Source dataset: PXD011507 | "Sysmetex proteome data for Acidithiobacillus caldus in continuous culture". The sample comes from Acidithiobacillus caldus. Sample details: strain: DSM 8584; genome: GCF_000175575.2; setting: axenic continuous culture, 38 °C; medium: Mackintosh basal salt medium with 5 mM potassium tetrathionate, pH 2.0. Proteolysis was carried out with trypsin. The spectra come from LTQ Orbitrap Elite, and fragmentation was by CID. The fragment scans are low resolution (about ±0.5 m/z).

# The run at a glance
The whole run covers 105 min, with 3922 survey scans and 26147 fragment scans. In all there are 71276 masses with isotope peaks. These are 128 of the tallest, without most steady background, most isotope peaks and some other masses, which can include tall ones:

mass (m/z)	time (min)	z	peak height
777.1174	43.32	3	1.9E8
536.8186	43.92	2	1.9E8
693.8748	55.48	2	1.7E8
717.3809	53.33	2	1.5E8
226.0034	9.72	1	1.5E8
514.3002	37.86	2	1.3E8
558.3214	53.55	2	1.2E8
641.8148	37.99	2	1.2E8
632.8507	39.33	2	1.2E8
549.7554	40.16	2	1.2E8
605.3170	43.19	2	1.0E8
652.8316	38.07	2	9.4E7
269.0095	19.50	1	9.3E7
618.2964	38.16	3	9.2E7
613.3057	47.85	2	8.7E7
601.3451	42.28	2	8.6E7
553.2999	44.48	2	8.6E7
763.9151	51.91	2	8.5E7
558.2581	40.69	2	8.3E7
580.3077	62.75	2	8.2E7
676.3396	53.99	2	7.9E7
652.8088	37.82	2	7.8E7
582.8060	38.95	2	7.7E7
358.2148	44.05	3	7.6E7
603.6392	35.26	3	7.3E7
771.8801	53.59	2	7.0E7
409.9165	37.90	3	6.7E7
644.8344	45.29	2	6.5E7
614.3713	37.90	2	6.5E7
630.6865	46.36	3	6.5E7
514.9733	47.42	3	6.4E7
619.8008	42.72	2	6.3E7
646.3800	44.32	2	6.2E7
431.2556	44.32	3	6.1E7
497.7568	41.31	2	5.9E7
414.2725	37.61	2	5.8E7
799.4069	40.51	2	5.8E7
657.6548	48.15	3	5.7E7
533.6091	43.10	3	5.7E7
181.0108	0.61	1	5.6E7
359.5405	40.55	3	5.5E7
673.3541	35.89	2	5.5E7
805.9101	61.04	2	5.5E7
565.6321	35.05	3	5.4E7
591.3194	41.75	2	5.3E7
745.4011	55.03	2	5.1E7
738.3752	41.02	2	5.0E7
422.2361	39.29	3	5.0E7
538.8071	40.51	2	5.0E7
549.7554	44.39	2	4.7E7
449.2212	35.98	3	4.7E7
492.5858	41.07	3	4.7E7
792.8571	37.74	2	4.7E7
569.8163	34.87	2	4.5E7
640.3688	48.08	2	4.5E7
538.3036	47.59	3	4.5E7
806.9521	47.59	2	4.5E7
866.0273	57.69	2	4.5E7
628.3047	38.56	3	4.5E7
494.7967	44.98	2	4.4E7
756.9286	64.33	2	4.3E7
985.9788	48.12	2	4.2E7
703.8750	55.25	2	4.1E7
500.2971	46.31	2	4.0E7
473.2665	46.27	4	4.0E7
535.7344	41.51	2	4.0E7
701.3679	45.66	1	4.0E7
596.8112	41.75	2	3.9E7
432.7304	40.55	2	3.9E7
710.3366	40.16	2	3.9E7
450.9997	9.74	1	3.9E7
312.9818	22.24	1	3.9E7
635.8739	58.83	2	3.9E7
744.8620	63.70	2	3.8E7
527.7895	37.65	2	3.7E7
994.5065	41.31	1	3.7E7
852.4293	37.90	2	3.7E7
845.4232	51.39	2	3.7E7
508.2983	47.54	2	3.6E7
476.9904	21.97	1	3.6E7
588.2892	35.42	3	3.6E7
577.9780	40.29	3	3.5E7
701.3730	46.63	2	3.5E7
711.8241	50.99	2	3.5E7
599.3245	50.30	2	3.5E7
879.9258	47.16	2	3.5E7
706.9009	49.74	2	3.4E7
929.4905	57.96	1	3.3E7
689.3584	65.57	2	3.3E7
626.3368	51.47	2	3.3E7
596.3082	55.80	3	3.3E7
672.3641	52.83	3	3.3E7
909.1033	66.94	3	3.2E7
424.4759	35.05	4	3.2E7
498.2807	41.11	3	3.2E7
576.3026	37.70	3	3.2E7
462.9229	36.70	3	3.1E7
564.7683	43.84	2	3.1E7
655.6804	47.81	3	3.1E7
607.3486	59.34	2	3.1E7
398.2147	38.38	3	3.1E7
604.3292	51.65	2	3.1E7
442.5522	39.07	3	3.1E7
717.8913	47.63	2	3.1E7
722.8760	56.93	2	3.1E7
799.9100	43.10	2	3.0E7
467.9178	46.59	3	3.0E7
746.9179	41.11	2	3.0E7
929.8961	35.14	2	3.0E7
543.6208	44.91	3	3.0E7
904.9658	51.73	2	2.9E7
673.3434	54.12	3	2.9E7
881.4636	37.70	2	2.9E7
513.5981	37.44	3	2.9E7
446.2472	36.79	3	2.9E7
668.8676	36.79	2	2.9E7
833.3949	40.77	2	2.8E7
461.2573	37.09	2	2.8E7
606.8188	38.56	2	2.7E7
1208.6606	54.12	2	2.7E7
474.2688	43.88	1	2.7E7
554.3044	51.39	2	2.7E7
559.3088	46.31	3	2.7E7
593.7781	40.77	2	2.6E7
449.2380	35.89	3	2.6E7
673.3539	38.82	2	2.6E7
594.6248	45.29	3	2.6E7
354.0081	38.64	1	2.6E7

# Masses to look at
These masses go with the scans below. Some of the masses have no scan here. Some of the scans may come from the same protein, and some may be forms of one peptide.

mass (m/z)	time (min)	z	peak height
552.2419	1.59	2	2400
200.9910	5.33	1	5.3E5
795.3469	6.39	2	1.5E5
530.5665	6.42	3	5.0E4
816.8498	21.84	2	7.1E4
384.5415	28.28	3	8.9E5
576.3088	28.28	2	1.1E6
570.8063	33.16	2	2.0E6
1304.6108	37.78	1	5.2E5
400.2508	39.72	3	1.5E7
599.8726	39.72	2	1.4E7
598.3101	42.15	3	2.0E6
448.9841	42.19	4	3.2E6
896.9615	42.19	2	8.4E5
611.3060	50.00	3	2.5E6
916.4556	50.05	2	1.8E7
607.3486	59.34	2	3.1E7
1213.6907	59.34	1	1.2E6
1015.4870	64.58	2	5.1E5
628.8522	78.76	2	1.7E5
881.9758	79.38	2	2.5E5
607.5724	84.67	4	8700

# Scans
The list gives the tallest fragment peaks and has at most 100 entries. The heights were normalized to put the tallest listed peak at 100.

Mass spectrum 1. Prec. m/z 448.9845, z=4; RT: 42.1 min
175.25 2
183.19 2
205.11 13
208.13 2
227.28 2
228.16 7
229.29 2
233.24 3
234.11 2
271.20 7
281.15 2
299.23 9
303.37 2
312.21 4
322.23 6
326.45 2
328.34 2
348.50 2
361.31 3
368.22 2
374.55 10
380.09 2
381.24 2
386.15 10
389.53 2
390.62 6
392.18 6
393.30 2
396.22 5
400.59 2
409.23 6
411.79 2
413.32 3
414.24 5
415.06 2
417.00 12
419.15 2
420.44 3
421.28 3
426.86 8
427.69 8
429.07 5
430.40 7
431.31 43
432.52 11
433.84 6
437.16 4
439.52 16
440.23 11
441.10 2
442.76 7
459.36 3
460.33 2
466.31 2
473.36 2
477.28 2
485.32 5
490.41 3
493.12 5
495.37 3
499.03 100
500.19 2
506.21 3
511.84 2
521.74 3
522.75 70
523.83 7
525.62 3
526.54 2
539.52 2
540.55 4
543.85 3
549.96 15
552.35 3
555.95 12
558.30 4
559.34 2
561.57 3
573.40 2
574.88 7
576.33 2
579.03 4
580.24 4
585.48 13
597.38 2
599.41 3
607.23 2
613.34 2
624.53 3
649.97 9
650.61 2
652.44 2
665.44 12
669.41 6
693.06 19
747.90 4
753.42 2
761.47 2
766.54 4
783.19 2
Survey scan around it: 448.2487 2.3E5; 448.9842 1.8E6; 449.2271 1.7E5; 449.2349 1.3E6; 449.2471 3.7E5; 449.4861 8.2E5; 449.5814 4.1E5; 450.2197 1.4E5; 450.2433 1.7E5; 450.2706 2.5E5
Call: AGVAPVEAEAARFDPHR
Conf.: 0.99
Alternative assignments: none
Peak labels: 175.25 -> y1 | 205.11 -> y3 2+ | 228.16 -> b3 | 299.23 -> b4 | 312.21 -> y2 | 396.22 -> b5 | 409.23 -> y3 | 439.52 -> b10-H2O 2+ | 495.37 -> b6 | 499.03 -> y13 3+ | 522.75 -> y14 3+ | 549.96 -> y9 2+ | 555.95 -> y15 3+ | 585.48 -> y10 2+ | 649.97 -> y11 2+ | 693.06 -> b14 2+

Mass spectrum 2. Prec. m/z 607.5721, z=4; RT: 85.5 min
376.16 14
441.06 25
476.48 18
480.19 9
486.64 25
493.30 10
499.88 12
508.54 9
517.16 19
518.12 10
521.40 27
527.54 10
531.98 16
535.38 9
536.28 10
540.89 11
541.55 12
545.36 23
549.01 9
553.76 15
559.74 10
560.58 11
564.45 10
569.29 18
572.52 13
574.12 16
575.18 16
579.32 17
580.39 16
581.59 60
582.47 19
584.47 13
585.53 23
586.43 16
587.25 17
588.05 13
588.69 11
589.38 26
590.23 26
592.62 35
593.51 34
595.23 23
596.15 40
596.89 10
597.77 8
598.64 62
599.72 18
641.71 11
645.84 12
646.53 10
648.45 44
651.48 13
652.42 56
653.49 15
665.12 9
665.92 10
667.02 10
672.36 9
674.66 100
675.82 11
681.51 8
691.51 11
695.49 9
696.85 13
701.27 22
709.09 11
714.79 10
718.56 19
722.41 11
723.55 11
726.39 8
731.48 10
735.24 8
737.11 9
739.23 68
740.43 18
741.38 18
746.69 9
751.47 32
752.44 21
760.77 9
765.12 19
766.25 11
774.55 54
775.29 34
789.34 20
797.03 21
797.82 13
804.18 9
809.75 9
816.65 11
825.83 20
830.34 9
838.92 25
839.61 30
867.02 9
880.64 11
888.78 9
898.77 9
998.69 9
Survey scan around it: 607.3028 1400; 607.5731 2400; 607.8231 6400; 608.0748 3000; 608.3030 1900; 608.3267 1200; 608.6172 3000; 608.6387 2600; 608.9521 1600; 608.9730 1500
Call: HQAIAMVEAEGEPNRVLAVHQK
Conf.: 0.99
Alternative assignments: none
Peak labels: 521.40 -> b5 | 581.59 -> y10 2+ | 652.42 -> b6 | 653.49 -> b6 13C | 674.66 -> y12 2+ | 695.49 -> y6 | 739.23 -> y13 2+ or b14 2+ | 751.47 -> b7 | 774.55 -> y14 2+ | 867.02 -> b16 2+ | 888.78 -> y16 2+

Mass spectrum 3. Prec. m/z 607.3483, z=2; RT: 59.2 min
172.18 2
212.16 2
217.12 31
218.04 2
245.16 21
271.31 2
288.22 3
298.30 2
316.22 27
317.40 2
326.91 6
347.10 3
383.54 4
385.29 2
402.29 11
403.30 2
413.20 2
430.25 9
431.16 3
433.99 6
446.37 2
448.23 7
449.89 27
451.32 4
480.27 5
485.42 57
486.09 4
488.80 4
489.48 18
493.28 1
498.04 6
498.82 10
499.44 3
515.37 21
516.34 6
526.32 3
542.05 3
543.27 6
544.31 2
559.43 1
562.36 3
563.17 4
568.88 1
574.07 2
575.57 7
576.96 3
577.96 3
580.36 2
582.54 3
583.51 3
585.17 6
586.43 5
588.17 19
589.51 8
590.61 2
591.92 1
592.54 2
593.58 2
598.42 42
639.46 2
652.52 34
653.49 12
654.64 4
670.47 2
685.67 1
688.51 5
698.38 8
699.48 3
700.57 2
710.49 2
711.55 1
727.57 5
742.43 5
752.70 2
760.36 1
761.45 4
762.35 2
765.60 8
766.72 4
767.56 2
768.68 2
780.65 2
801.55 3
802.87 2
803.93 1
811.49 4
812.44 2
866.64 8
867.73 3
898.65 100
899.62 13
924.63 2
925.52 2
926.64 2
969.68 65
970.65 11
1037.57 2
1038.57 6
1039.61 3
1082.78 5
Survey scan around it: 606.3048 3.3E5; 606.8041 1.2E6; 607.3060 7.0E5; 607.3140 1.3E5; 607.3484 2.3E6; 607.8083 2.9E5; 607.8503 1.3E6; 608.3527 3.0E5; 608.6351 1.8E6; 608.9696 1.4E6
Call: MIAPILEEVAK
Conf.: 0.99
Alternative assignments: none
Peak labels: 217.12 -> a2 | 245.16 -> b2 | 316.22 -> b3 | 446.37 -> y4 | 449.89 -> y8 2+ | 485.42 -> y9 2+ | 526.32 -> b5 | 598.42 -> parent-H2O 2+ | 688.51 -> y6 | 801.55 -> y7 | 898.65 -> y8 | 899.62 -> y8 13C | 969.68 -> y9 | 970.65 -> y9 13C | 1082.78 -> y10

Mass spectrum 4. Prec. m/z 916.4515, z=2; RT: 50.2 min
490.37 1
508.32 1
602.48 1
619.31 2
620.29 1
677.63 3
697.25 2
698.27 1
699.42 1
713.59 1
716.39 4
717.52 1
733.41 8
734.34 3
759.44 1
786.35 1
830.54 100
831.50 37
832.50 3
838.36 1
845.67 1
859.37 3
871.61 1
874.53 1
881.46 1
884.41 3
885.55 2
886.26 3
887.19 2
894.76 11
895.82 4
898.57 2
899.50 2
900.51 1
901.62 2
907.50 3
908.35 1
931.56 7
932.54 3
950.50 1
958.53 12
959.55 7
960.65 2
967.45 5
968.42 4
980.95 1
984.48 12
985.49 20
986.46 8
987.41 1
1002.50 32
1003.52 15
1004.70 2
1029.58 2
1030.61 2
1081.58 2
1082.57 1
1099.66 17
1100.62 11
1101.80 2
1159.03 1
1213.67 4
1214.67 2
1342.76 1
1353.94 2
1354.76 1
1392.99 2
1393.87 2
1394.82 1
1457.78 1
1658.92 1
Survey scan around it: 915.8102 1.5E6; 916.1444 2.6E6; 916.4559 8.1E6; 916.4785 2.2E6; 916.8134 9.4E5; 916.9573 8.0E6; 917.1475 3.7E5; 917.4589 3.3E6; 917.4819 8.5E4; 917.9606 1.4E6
Call: FNIDENPATPPQYGIR
Conf.: 0.90
Alternative assignments: none
Peak labels: 830.54 -> y7 | 831.50 -> y7 13C | 884.41 -> b8-NH3 | 885.55 -> b8-NH3 13C | 901.62 -> b8 | 907.50 -> parent-H2O 2+ | 931.56 -> y8 | 932.54 -> y8 13C | 984.48 -> b9-H2O | 985.49 -> b9-NH3 | 986.46 -> b9-NH3 13C | 1002.50 -> y9 or b9 | 1099.66 -> y10 | 1100.62 -> y10 13C | 1213.67 -> y11 | 1214.67 -> y11 13C

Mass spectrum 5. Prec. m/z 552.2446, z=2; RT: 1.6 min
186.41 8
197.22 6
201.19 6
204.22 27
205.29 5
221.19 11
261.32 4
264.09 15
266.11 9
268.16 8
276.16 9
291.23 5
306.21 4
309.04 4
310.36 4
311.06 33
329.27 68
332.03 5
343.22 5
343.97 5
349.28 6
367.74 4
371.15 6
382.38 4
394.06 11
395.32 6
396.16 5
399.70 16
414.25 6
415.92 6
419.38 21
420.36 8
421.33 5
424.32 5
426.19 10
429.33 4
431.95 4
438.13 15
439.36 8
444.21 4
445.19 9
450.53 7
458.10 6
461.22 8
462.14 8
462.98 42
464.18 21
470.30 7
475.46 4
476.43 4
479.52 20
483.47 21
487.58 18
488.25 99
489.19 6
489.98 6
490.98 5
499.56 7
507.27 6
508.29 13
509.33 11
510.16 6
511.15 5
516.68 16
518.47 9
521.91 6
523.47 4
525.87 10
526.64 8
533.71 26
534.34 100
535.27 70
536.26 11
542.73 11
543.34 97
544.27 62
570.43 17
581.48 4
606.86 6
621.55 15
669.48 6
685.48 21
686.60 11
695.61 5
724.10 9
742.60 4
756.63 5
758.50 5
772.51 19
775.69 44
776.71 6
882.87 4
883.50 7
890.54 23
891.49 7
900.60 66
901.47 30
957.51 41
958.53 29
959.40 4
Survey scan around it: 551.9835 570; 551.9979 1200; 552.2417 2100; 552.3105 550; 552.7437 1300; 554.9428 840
Call: GRDPGSDSQGQ
Conf.: 0.99
Alternative assignments: none
Peak labels: 197.22 -> b2-NH3 | 204.22 -> y2 | 329.27 -> b3 | 419.38 -> y4 | 426.19 -> b4 | 479.52 -> b10 2+ | 483.47 -> b5 | 534.34 -> y5 | 543.34 -> parent-H2O 2+ | 570.43 -> b6 | 621.55 -> y6 | 685.48 -> b7 | 686.60 -> b7 13C | 758.50 -> y8-NH3 | 772.51 -> b8 | 775.69 -> y8 | 776.71 -> y8 13C | 883.50 -> b9-NH3 | 890.54 -> y9 | 891.49 -> y9 13C | 900.60 -> b9 | 901.47 -> b9 13C | 957.51 -> b10 | 958.53 -> b10 13C

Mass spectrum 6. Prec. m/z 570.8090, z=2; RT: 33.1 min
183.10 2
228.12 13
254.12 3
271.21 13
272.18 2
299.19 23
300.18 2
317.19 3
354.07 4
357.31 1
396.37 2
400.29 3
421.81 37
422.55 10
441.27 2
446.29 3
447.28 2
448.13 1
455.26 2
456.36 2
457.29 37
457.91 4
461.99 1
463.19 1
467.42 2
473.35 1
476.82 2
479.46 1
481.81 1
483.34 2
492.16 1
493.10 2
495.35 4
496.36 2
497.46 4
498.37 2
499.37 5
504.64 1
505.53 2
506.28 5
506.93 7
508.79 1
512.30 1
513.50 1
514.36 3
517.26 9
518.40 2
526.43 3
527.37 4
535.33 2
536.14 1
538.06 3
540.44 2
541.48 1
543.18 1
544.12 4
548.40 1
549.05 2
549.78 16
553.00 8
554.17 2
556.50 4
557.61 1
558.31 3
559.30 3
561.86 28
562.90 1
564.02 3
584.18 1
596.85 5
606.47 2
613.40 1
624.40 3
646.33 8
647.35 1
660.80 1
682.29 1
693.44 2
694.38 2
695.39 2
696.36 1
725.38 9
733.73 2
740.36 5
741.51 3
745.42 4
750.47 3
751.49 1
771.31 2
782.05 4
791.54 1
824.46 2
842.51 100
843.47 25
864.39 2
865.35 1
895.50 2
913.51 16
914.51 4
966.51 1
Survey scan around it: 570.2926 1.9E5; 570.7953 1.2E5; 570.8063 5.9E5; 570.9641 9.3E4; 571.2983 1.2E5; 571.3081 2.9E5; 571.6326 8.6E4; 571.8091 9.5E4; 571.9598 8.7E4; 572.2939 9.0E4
Against scan 1, the neutral mass is about 652.31 Da lighter. Recurring here: scan 1's b3, b4 and b6.
Call: AGVAPVEAEAAR
Conf.: 0.99
Alternative assignments: none
Peak labels: 228.12 -> b3 | 271.21 -> a4 | 299.19 -> b4 | 317.19 -> y3 | 421.81 -> y8 2+ | 446.29 -> y4 | 457.29 -> y9 2+ | 495.35 -> b6 | 499.37 -> y5-H2O | 506.93 -> y10 2+ | 517.26 -> y5 | 518.40 -> y5 13C | 561.86 -> parent-H2O 2+ | 624.40 -> b7 | 646.33 -> y6 | 647.35 -> y6 13C | 695.39 -> b8 | 696.36 -> b8 13C | 745.42 -> y7 | 842.51 -> y8 | 843.47 -> y8 13C | 913.51 -> y9 | 914.51 -> y9 13C

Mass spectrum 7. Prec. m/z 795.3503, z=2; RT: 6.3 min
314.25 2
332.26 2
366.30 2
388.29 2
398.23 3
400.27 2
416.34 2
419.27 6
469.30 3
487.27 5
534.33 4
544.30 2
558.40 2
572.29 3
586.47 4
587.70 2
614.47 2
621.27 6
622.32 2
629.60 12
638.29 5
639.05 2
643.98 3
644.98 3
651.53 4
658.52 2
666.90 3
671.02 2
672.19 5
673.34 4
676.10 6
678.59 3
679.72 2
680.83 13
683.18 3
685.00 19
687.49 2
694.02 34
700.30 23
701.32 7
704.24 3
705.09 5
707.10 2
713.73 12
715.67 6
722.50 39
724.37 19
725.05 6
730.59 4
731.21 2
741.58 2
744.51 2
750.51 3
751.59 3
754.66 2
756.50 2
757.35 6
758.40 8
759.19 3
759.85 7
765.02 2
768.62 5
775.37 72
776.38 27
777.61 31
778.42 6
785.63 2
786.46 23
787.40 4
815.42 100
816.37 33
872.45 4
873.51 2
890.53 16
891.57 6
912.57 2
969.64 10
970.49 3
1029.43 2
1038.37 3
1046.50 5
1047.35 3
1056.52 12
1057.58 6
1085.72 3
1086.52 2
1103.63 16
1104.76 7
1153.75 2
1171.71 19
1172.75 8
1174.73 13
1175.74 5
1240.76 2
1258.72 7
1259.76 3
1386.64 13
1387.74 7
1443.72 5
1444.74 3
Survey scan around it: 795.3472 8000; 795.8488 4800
Compared with scan 5, the neutral mass is about 486.21 Da heavier. The peaks in common include that scan's y4, y5, y6, y8 and y9. Shifted by that mass: that scan's b3 to 815.42 (b9 here), b4 to 912.57 (b10 here), b5 to 969.64 (b11 here), b6 to 1056.52 (b12 here), b7 to 1171.71 (b13 here).
Call: AASGEAGRDPGSDSQGQ
Conf.: 0.99
Alternative assignments: none
Peak labels: 314.25 -> y3-H2O | 332.26 -> y3 | 388.29 -> a5 | 398.23 -> b5-H2O | 416.34 -> b5 | 419.27 -> y4 | 469.30 -> b6-H2O | 487.27 -> b6 | 534.33 -> y5 | 544.30 -> b7 | 621.27 -> y6 | 622.32 -> y6 13C | 680.83 -> y14 2+ | 685.00 -> b15-H2O 2+ | 694.02 -> b15 2+ | 700.30 -> b8 | 701.32 -> b8 13C | 722.50 -> b16 2+ | 724.37 -> y15 2+ | 757.35 -> y8-H2O | 758.40 -> y8-NH3 | 775.37 -> y8 | 776.38 -> y8 13C | 786.46 -> parent-H2O 2+ | 815.42 -> b9 | 816.37 -> b9 13C | 872.45 -> y9-H2O | 890.53 -> y9 | 891.57 -> y9 13C | 912.57 -> b10 | 969.64 -> b11 | 970.49 -> b11 13C | 1029.43 -> y10-NH3 | 1046.50 -> y10 | 1047.35 -> y10 13C | 1056.52 -> b12 | 1057.58 -> b12 13C | 1103.63 -> y11 | 1104.76 -> y11 13C | 1171.71 -> b13 | 1172.75 -> b13 13C | 1174.73 -> y12 | 1175.74 -> y12 13C | 1258.72 -> b14 | 1259.76 -> b14 13C | 1386.64 -> b15 | 1387.74 -> b15 13C | 1443.72 -> b16 | 1444.74 -> b16 13C

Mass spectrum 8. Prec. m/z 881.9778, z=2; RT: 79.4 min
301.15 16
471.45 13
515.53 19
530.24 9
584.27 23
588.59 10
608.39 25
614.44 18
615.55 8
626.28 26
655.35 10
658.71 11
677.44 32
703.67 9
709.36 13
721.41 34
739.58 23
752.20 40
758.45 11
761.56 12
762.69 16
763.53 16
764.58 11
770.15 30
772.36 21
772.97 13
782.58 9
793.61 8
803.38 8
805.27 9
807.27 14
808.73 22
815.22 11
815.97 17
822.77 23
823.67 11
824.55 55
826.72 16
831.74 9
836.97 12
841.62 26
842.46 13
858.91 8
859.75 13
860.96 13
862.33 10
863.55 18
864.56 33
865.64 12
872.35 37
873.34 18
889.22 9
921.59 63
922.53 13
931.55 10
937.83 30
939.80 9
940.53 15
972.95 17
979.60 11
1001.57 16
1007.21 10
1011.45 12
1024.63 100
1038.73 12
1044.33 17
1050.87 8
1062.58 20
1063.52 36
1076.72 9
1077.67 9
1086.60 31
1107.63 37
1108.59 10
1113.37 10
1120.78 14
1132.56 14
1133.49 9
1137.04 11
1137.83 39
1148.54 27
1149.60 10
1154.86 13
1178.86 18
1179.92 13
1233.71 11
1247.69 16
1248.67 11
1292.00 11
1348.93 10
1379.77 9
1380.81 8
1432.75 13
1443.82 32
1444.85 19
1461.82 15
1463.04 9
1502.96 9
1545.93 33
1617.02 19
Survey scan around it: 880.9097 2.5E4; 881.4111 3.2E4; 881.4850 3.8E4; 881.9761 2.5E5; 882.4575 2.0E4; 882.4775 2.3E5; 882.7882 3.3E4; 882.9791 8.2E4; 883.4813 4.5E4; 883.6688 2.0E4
Call: [Gln->pyro-Glu]-QGLENTLSLFFQALAK
Conf.: 0.99
Alternative assignments: none
Peak labels: 530.24 -> y5 | 608.39 -> b6-H2O | 626.28 -> b6 | 677.44 -> y6 | 721.41 -> b7-H2O | 739.58 -> b7 | 824.55 -> y7 | 826.72 -> y15 2+ or b8 | 921.59 -> b9-H2O | 937.83 -> y8 | 1024.63 -> y9 | 1086.60 -> b10 | 1137.83 -> y10 | 1233.71 -> b11 | 1432.75 -> b13 | 1545.93 -> b14 | 1617.02 -> b15

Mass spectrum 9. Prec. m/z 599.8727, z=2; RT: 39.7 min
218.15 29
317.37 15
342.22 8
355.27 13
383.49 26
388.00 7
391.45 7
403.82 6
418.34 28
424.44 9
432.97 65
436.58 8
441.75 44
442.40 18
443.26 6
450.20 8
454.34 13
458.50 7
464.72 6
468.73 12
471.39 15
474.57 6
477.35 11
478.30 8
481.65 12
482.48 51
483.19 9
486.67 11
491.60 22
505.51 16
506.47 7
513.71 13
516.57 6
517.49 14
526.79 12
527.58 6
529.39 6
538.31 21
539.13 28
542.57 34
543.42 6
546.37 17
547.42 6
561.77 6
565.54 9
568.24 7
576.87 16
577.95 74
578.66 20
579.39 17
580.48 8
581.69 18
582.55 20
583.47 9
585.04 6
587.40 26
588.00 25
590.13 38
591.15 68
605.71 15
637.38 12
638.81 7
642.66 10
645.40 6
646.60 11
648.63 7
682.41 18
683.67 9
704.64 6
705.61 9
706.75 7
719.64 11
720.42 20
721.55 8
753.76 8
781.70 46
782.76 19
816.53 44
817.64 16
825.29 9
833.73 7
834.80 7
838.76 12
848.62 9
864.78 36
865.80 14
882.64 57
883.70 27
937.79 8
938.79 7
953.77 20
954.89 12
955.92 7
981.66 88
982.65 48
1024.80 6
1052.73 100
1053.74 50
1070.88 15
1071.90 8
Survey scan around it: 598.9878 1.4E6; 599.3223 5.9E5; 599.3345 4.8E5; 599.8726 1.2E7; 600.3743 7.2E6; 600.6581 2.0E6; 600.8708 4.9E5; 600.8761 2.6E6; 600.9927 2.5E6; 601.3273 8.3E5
Call: LLRPAMVTVAK
Conf.: 0.99
Alternative assignments: none
Peak labels: 218.15 -> y2 | 317.37 -> y3 | 355.27 -> a3 | 383.49 -> b3 | 418.34 -> y4 | 517.49 -> y5 | 591.15 -> parent-H2O 2+ | 682.41 -> b6 | 781.70 -> b7 | 782.76 -> b7 13C | 816.53 -> y8 | 817.64 -> y8 13C | 882.64 -> b8 | 883.70 -> b8 13C | 981.66 -> b9 | 982.65 -> b9 13C | 1024.80 -> a10 | 1052.73 -> b10 | 1053.74 -> b10 13C

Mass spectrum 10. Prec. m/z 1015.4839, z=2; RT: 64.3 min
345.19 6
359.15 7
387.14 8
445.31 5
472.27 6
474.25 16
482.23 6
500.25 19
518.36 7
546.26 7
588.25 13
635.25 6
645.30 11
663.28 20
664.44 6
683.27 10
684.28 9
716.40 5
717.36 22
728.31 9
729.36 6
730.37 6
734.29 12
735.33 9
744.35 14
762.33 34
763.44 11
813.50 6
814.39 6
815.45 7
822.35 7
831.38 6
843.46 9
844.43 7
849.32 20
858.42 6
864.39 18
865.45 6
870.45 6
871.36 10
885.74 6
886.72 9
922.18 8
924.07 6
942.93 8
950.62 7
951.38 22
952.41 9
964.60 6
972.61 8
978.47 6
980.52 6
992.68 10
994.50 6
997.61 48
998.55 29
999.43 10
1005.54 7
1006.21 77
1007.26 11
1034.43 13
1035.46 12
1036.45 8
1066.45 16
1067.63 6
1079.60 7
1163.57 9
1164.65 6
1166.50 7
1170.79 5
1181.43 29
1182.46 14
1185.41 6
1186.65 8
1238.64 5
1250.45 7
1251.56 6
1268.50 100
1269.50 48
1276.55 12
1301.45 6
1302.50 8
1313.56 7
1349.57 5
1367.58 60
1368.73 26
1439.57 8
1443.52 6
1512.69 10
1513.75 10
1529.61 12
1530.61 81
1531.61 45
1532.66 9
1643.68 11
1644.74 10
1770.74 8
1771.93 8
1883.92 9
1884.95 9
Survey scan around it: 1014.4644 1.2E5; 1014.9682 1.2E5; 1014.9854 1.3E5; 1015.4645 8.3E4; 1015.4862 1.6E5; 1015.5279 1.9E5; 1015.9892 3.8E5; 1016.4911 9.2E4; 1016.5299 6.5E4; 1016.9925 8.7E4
Call: SDAILYVSDDSFENDVLK
Conf.: 0.99
Alternative assignments: none
Peak labels: 387.14 -> b4 | 472.27 -> a5 | 474.25 -> y4 | 482.23 -> b5-H2O | 500.25 -> b5 | 588.25 -> y5 | 635.25 -> a6 | 645.30 -> b6-H2O | 663.28 -> b6 | 664.44 -> b6 13C | 717.36 -> y6 | 734.29 -> a7 | 744.35 -> b7-H2O | 762.33 -> b7 | 763.44 -> b7 13C | 822.35 -> y14 2+ | 831.38 -> b8-H2O | 849.32 -> b8 | 864.39 -> y7 | 865.45 -> y7 13C | 951.38 -> y8 | 952.41 -> y8 13C | 1006.21 -> parent-H2O 2+ | 1066.45 -> y9 | 1067.63 -> y9 13C | 1166.50 -> b11 | 1181.43 -> y10 | 1182.46 -> y10 13C | 1250.45 -> y11-H2O | 1268.50 -> y11 | 1269.50 -> y11 13C | 1313.56 -> b12 | 1349.57 -> y12-H2O | 1367.58 -> y12 | 1368.73 -> y12 13C | 1512.69 -> y13-H2O | 1530.61 -> y13 | 1531.61 -> y13 13C | 1643.68 -> y14 | 1644.74 -> y14 13C | 1770.74 -> b16 | 1771.93 -> b16 13C | 1883.92 -> b17 | 1884.95 -> b17 13C

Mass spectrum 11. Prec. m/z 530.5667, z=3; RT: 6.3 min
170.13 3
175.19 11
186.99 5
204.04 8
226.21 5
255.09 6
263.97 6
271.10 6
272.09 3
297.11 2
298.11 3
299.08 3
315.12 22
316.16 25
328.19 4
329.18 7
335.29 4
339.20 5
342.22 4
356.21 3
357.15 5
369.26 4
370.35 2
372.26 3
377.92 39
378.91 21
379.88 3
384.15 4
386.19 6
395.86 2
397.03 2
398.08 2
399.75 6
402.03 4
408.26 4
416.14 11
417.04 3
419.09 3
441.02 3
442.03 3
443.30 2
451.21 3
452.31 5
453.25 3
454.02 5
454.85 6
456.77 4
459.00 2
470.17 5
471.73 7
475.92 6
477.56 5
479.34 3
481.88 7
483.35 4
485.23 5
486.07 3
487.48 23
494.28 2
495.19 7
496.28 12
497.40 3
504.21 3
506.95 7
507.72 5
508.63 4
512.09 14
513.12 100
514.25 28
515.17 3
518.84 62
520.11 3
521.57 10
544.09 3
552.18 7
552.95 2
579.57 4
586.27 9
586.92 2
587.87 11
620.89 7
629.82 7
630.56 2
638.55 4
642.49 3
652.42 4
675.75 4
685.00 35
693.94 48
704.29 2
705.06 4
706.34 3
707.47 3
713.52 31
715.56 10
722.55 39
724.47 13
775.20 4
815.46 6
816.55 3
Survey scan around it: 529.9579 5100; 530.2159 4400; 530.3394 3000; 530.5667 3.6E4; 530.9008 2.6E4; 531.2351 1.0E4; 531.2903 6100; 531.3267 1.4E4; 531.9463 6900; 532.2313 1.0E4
Same neutral mass as scan 7, at another charge and at about the same time. Recurring here: that scan's b5, b15 2+, b16 2+, y4, y8 and y15 2+.
Call: AASGEAGRDPGSDSQGQ
Conf.: 0.99
Alternative assignments: none
Peak labels: 204.04 -> y2 | 315.12 -> y3-NH3 | 416.14 -> b5 | 417.04 -> b5 13C | 419.09 -> y4 | 586.27 -> b13 2+ | 587.87 -> y12 2+ | 685.00 -> b15-H2O 2+ | 693.94 -> b15 2+ | 713.52 -> b16-H2O 2+ | 722.55 -> b16 2+ | 724.47 -> y15 2+ | 775.20 -> y8

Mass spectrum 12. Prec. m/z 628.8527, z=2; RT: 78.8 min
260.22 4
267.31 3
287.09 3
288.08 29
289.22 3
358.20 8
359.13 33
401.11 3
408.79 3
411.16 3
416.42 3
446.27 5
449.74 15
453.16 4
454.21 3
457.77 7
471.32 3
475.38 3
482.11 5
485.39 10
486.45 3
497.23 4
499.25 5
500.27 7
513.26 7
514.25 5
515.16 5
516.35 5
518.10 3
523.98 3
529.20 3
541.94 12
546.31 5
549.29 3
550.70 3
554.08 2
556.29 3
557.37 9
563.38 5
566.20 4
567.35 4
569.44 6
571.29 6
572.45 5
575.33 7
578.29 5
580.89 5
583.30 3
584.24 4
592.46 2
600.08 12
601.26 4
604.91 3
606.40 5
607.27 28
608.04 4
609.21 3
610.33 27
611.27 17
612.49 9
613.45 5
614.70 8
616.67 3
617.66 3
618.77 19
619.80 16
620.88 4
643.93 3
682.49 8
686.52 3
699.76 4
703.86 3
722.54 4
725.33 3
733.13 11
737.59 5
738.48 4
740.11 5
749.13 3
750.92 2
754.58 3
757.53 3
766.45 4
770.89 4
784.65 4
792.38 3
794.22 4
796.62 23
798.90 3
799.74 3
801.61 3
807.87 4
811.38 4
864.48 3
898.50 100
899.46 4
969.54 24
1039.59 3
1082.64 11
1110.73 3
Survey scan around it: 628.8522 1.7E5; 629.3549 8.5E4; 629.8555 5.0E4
Compared with scan 3, the neutral mass is about 43.01 Da heavier. The peaks in common include that scan's y4, y8, y8 2+, y9, y9 2+ and y10. Shifted by that mass: scan 3's b2 to 288.08, b3 to 359.13.
Call: [Carbamyl]-MIAPILEEVAK
Conf.: 0.90
Alternative assignments: none
Peak labels: 260.22 -> a2 | 288.08 -> b2 | 359.13 -> b3 | 446.27 -> y4 | 449.74 -> y8 2+ | 485.39 -> y9 2+ | 541.94 -> y10 2+ | 557.37 -> y5-H2O | 575.33 -> y5 | 811.38 -> b7 | 898.50 -> y8 | 899.46 -> y8 13C | 969.54 -> y9 | 1039.59 -> b9 | 1082.64 -> y10

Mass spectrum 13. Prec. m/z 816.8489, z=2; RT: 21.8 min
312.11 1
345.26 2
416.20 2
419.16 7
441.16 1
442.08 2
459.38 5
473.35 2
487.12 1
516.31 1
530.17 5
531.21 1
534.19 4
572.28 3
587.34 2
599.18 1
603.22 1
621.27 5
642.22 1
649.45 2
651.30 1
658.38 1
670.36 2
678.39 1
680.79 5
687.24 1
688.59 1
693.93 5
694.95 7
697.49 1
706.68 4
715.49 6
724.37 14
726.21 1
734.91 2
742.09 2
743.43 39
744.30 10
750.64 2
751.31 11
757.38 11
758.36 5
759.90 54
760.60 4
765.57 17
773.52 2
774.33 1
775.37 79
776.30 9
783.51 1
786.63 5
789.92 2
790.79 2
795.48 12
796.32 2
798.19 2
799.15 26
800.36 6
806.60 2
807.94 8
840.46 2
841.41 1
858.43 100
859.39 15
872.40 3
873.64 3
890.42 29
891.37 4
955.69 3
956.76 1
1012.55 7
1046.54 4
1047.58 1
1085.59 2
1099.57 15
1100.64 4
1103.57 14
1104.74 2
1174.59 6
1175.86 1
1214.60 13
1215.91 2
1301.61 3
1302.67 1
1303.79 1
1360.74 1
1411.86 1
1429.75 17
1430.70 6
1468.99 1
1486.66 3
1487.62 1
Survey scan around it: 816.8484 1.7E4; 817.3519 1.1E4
Relative to scan 7, this peptide measures about 43.00 Da heavier. Shared peaks include that scan's y6, y8, y9, y10, y11, y12, y14 2+ and y15 2+. Shifted by that mass: scan 7's b5 to 459.38, b6 to 530.17, b7 to 587.34, b8 to 743.43, b9 to 858.43.
Call: [Carbamyl]-AASGEAGRDPGSDSQGQ
Conf.: 0.85
Alternative assignments: none
Peak labels: 419.16 -> y4 | 459.38 -> b5 | 530.17 -> b6 | 531.21 -> b6 13C | 534.19 -> y5 | 587.34 -> b7 | 621.27 -> y6 | 678.39 -> y7 | 680.79 -> y14 2+ | 724.37 -> y15 2+ | 743.43 -> b8 | 744.30 -> b8 13C | 757.38 -> y8-H2O | 759.90 -> y16 2+ | 775.37 -> y8 | 776.30 -> y8 13C | 807.94 -> parent-H2O 2+ | 840.46 -> b9-H2O | 858.43 -> b9 | 859.39 -> b9 13C | 872.40 -> y9-H2O | 890.42 -> y9 | 891.37 -> y9 13C | 1012.55 -> b11 | 1046.54 -> y10 | 1047.58 -> y10 13C | 1085.59 -> y11-H2O | 1099.57 -> b12 | 1100.64 -> b12 13C | 1103.57 -> y11 | 1104.74 -> y11 13C | 1174.59 -> y12 | 1214.60 -> b13 | 1301.61 -> b14 | 1302.67 -> b14 13C | 1429.75 -> b15 | 1486.66 -> b16 | 1487.62 -> b16 13C

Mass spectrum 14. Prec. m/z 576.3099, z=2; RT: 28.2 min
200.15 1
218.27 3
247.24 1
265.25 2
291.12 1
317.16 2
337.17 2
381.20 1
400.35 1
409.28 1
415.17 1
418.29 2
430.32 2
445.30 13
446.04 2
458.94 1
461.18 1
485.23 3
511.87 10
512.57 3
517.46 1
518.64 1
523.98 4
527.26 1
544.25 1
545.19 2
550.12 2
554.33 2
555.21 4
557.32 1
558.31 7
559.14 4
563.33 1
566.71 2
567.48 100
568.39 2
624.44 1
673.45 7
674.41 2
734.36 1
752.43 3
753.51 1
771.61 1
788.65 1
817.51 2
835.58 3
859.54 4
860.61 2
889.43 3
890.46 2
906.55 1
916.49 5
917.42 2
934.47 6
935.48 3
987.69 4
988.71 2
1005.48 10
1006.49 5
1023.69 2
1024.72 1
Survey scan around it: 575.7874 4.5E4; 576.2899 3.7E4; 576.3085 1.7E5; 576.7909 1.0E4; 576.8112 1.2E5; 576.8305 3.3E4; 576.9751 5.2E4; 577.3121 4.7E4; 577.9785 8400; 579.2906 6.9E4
Call: EYADRVTVAK
Conf.: 0.99
Alternative assignments: none
Peak labels: 218.27 -> y2 | 418.29 -> y4 | 511.87 -> y9 2+ | 567.48 -> parent-H2O 2+ | 673.45 -> y6 | 674.41 -> y6 13C | 859.54 -> y8 | 860.61 -> y8 13C | 916.49 -> b8-H2O | 934.47 -> b8 | 935.48 -> b8 13C | 1005.48 -> b9 | 1006.49 -> b9 13C

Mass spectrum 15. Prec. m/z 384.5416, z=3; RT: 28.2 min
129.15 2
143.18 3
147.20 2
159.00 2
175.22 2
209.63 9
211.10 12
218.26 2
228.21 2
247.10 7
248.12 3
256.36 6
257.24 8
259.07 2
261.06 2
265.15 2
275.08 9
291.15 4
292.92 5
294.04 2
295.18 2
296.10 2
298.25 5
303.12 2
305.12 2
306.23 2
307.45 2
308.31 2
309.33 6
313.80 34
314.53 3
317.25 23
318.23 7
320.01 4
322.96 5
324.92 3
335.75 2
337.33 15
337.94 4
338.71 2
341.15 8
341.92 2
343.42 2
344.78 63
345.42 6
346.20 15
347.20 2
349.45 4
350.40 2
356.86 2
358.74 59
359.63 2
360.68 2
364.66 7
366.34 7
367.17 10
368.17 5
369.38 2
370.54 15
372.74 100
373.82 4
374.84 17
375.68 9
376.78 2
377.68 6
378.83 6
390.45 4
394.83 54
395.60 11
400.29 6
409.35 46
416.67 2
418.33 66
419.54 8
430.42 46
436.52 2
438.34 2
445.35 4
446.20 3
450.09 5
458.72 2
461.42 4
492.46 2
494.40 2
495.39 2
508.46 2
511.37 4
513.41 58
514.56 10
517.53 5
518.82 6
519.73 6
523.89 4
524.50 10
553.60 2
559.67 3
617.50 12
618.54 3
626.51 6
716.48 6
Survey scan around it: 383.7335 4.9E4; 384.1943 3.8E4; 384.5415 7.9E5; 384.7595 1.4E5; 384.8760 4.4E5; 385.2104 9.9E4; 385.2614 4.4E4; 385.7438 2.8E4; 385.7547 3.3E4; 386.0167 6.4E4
Call: EYADRVTVAK
Conf.: 0.99
Alternative assignments: none
Peak labels: 147.20 -> y1 | 209.63 -> y4 2+ | 265.15 -> a2 | 275.08 -> b2-H2O | 317.25 -> y3 | 337.33 -> y6 2+ | 346.20 -> b3-H2O | 358.74 -> b6-H2O 2+ | 394.83 -> y7 2+ | 409.35 -> b7-H2O 2+ | 418.33 -> y4 or b7 2+ | 430.42 -> y8 2+

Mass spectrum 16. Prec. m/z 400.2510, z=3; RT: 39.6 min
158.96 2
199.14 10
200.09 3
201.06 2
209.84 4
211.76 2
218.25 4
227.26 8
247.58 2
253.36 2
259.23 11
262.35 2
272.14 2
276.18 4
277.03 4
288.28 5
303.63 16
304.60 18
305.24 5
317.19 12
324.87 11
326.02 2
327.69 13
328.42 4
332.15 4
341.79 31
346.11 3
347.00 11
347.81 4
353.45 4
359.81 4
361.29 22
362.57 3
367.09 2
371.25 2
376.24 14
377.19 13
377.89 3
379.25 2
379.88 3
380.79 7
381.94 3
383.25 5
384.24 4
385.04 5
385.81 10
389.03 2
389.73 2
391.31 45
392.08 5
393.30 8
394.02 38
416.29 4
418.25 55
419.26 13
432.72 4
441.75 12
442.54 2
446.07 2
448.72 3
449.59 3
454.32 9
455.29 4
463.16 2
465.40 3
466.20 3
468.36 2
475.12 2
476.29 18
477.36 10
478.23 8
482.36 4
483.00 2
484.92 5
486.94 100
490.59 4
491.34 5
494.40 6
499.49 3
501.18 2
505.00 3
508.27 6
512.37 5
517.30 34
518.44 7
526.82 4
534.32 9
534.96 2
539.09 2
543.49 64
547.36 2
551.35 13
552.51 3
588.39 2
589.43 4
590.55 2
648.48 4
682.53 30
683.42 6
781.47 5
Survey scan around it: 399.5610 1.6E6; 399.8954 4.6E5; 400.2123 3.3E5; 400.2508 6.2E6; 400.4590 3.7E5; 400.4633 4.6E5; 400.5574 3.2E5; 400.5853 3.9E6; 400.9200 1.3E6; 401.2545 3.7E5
Same neutral mass as scan 9, at another charge and at about the same time. The peaks in common include scan 9's b3, b6, b7, y3, y4 and y5.
Call: LLRPAMVTVAK
Conf.: 0.99
Alternative assignments: none
Peak labels: 199.14 -> a2 | 227.26 -> b2 | 259.23 -> y5 2+ | 317.19 -> y3 | 324.87 -> y6 2+ | 341.79 -> b6 2+ | 383.25 -> b3 | 391.31 -> b7 2+ | 418.25 -> y4 | 419.26 -> y4 13C | 441.75 -> b8 2+ | 486.94 -> y9 2+ | 517.30 -> y5 | 518.44 -> y5 13C | 534.32 -> y10-H2O 2+ or b5-NH3 | 543.49 -> y10 2+ | 551.35 -> b5 | 552.51 -> b5 13C | 682.53 -> b6 | 683.42 -> b6 13C | 781.47 -> b7

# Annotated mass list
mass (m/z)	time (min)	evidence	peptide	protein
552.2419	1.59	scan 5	GRDPGSDSQGQ	grpE
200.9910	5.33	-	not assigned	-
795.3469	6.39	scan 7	AASGEAGRDPGSDSQGQ	grpE
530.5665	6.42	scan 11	AASGEAGRDPGSDSQGQ	grpE
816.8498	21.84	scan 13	[Carbamyl]-AASGEAGRDPGSDSQGQ	grpE
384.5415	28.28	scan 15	EYADRVTVAK	Thioredoxin (A0A1E7YK87)
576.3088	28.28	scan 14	EYADRVTVAK	Thioredoxin (A0A1E7YK87)
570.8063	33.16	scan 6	AGVAPVEAEAAR	grpE
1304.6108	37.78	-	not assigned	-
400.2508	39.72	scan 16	LLRPAMVTVAK	grpE
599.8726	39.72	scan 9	LLRPAMVTVAK	grpE
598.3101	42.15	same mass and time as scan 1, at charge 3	AGVAPVEAEAARFDPHR	grpE
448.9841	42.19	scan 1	AGVAPVEAEAARFDPHR	grpE
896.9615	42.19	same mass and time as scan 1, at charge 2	AGVAPVEAEAARFDPHR	grpE
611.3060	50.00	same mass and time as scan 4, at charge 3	FNIDENPATPPQYGIR	Thioredoxin (A0A1E7YK87)
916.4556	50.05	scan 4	FNIDENPATPPQYGIR	Thioredoxin (A0A1E7YK87)
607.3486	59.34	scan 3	MIAPILEEVAK	Thioredoxin (A0A1E7YK87)
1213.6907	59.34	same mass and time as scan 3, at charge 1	MIAPILEEVAK	Thioredoxin (A0A1E7YK87)
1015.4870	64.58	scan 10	SDAILYVSDDSFENDVLK	Thioredoxin (A0A1E7YK87)
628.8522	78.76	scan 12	[Carbamyl]-MIAPILEEVAK	Thioredoxin (A0A1E7YK87)
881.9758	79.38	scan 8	[Gln->pyro-Glu]-QGLENTLSLFFQALAK	grpE
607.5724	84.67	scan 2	HQAIAMVEAEGEPNRVLAVHQK	grpE

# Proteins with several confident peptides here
- Scans 1, 2, 5, 6, 7, 8, 9, 11, 13 and 16: 7 peptides of Protein GrpE (grpE, A0A1E7YX74). These scans cover residues 103-157 and 165-192 of its 192 residues.
- Scans 3, 4, 10, 12, 14 and 15: 4 peptides of Thioredoxin (BAE27_12765, A0A1E7YK87). These scans cover residues 2-19 and 38-74 of its 108 residues.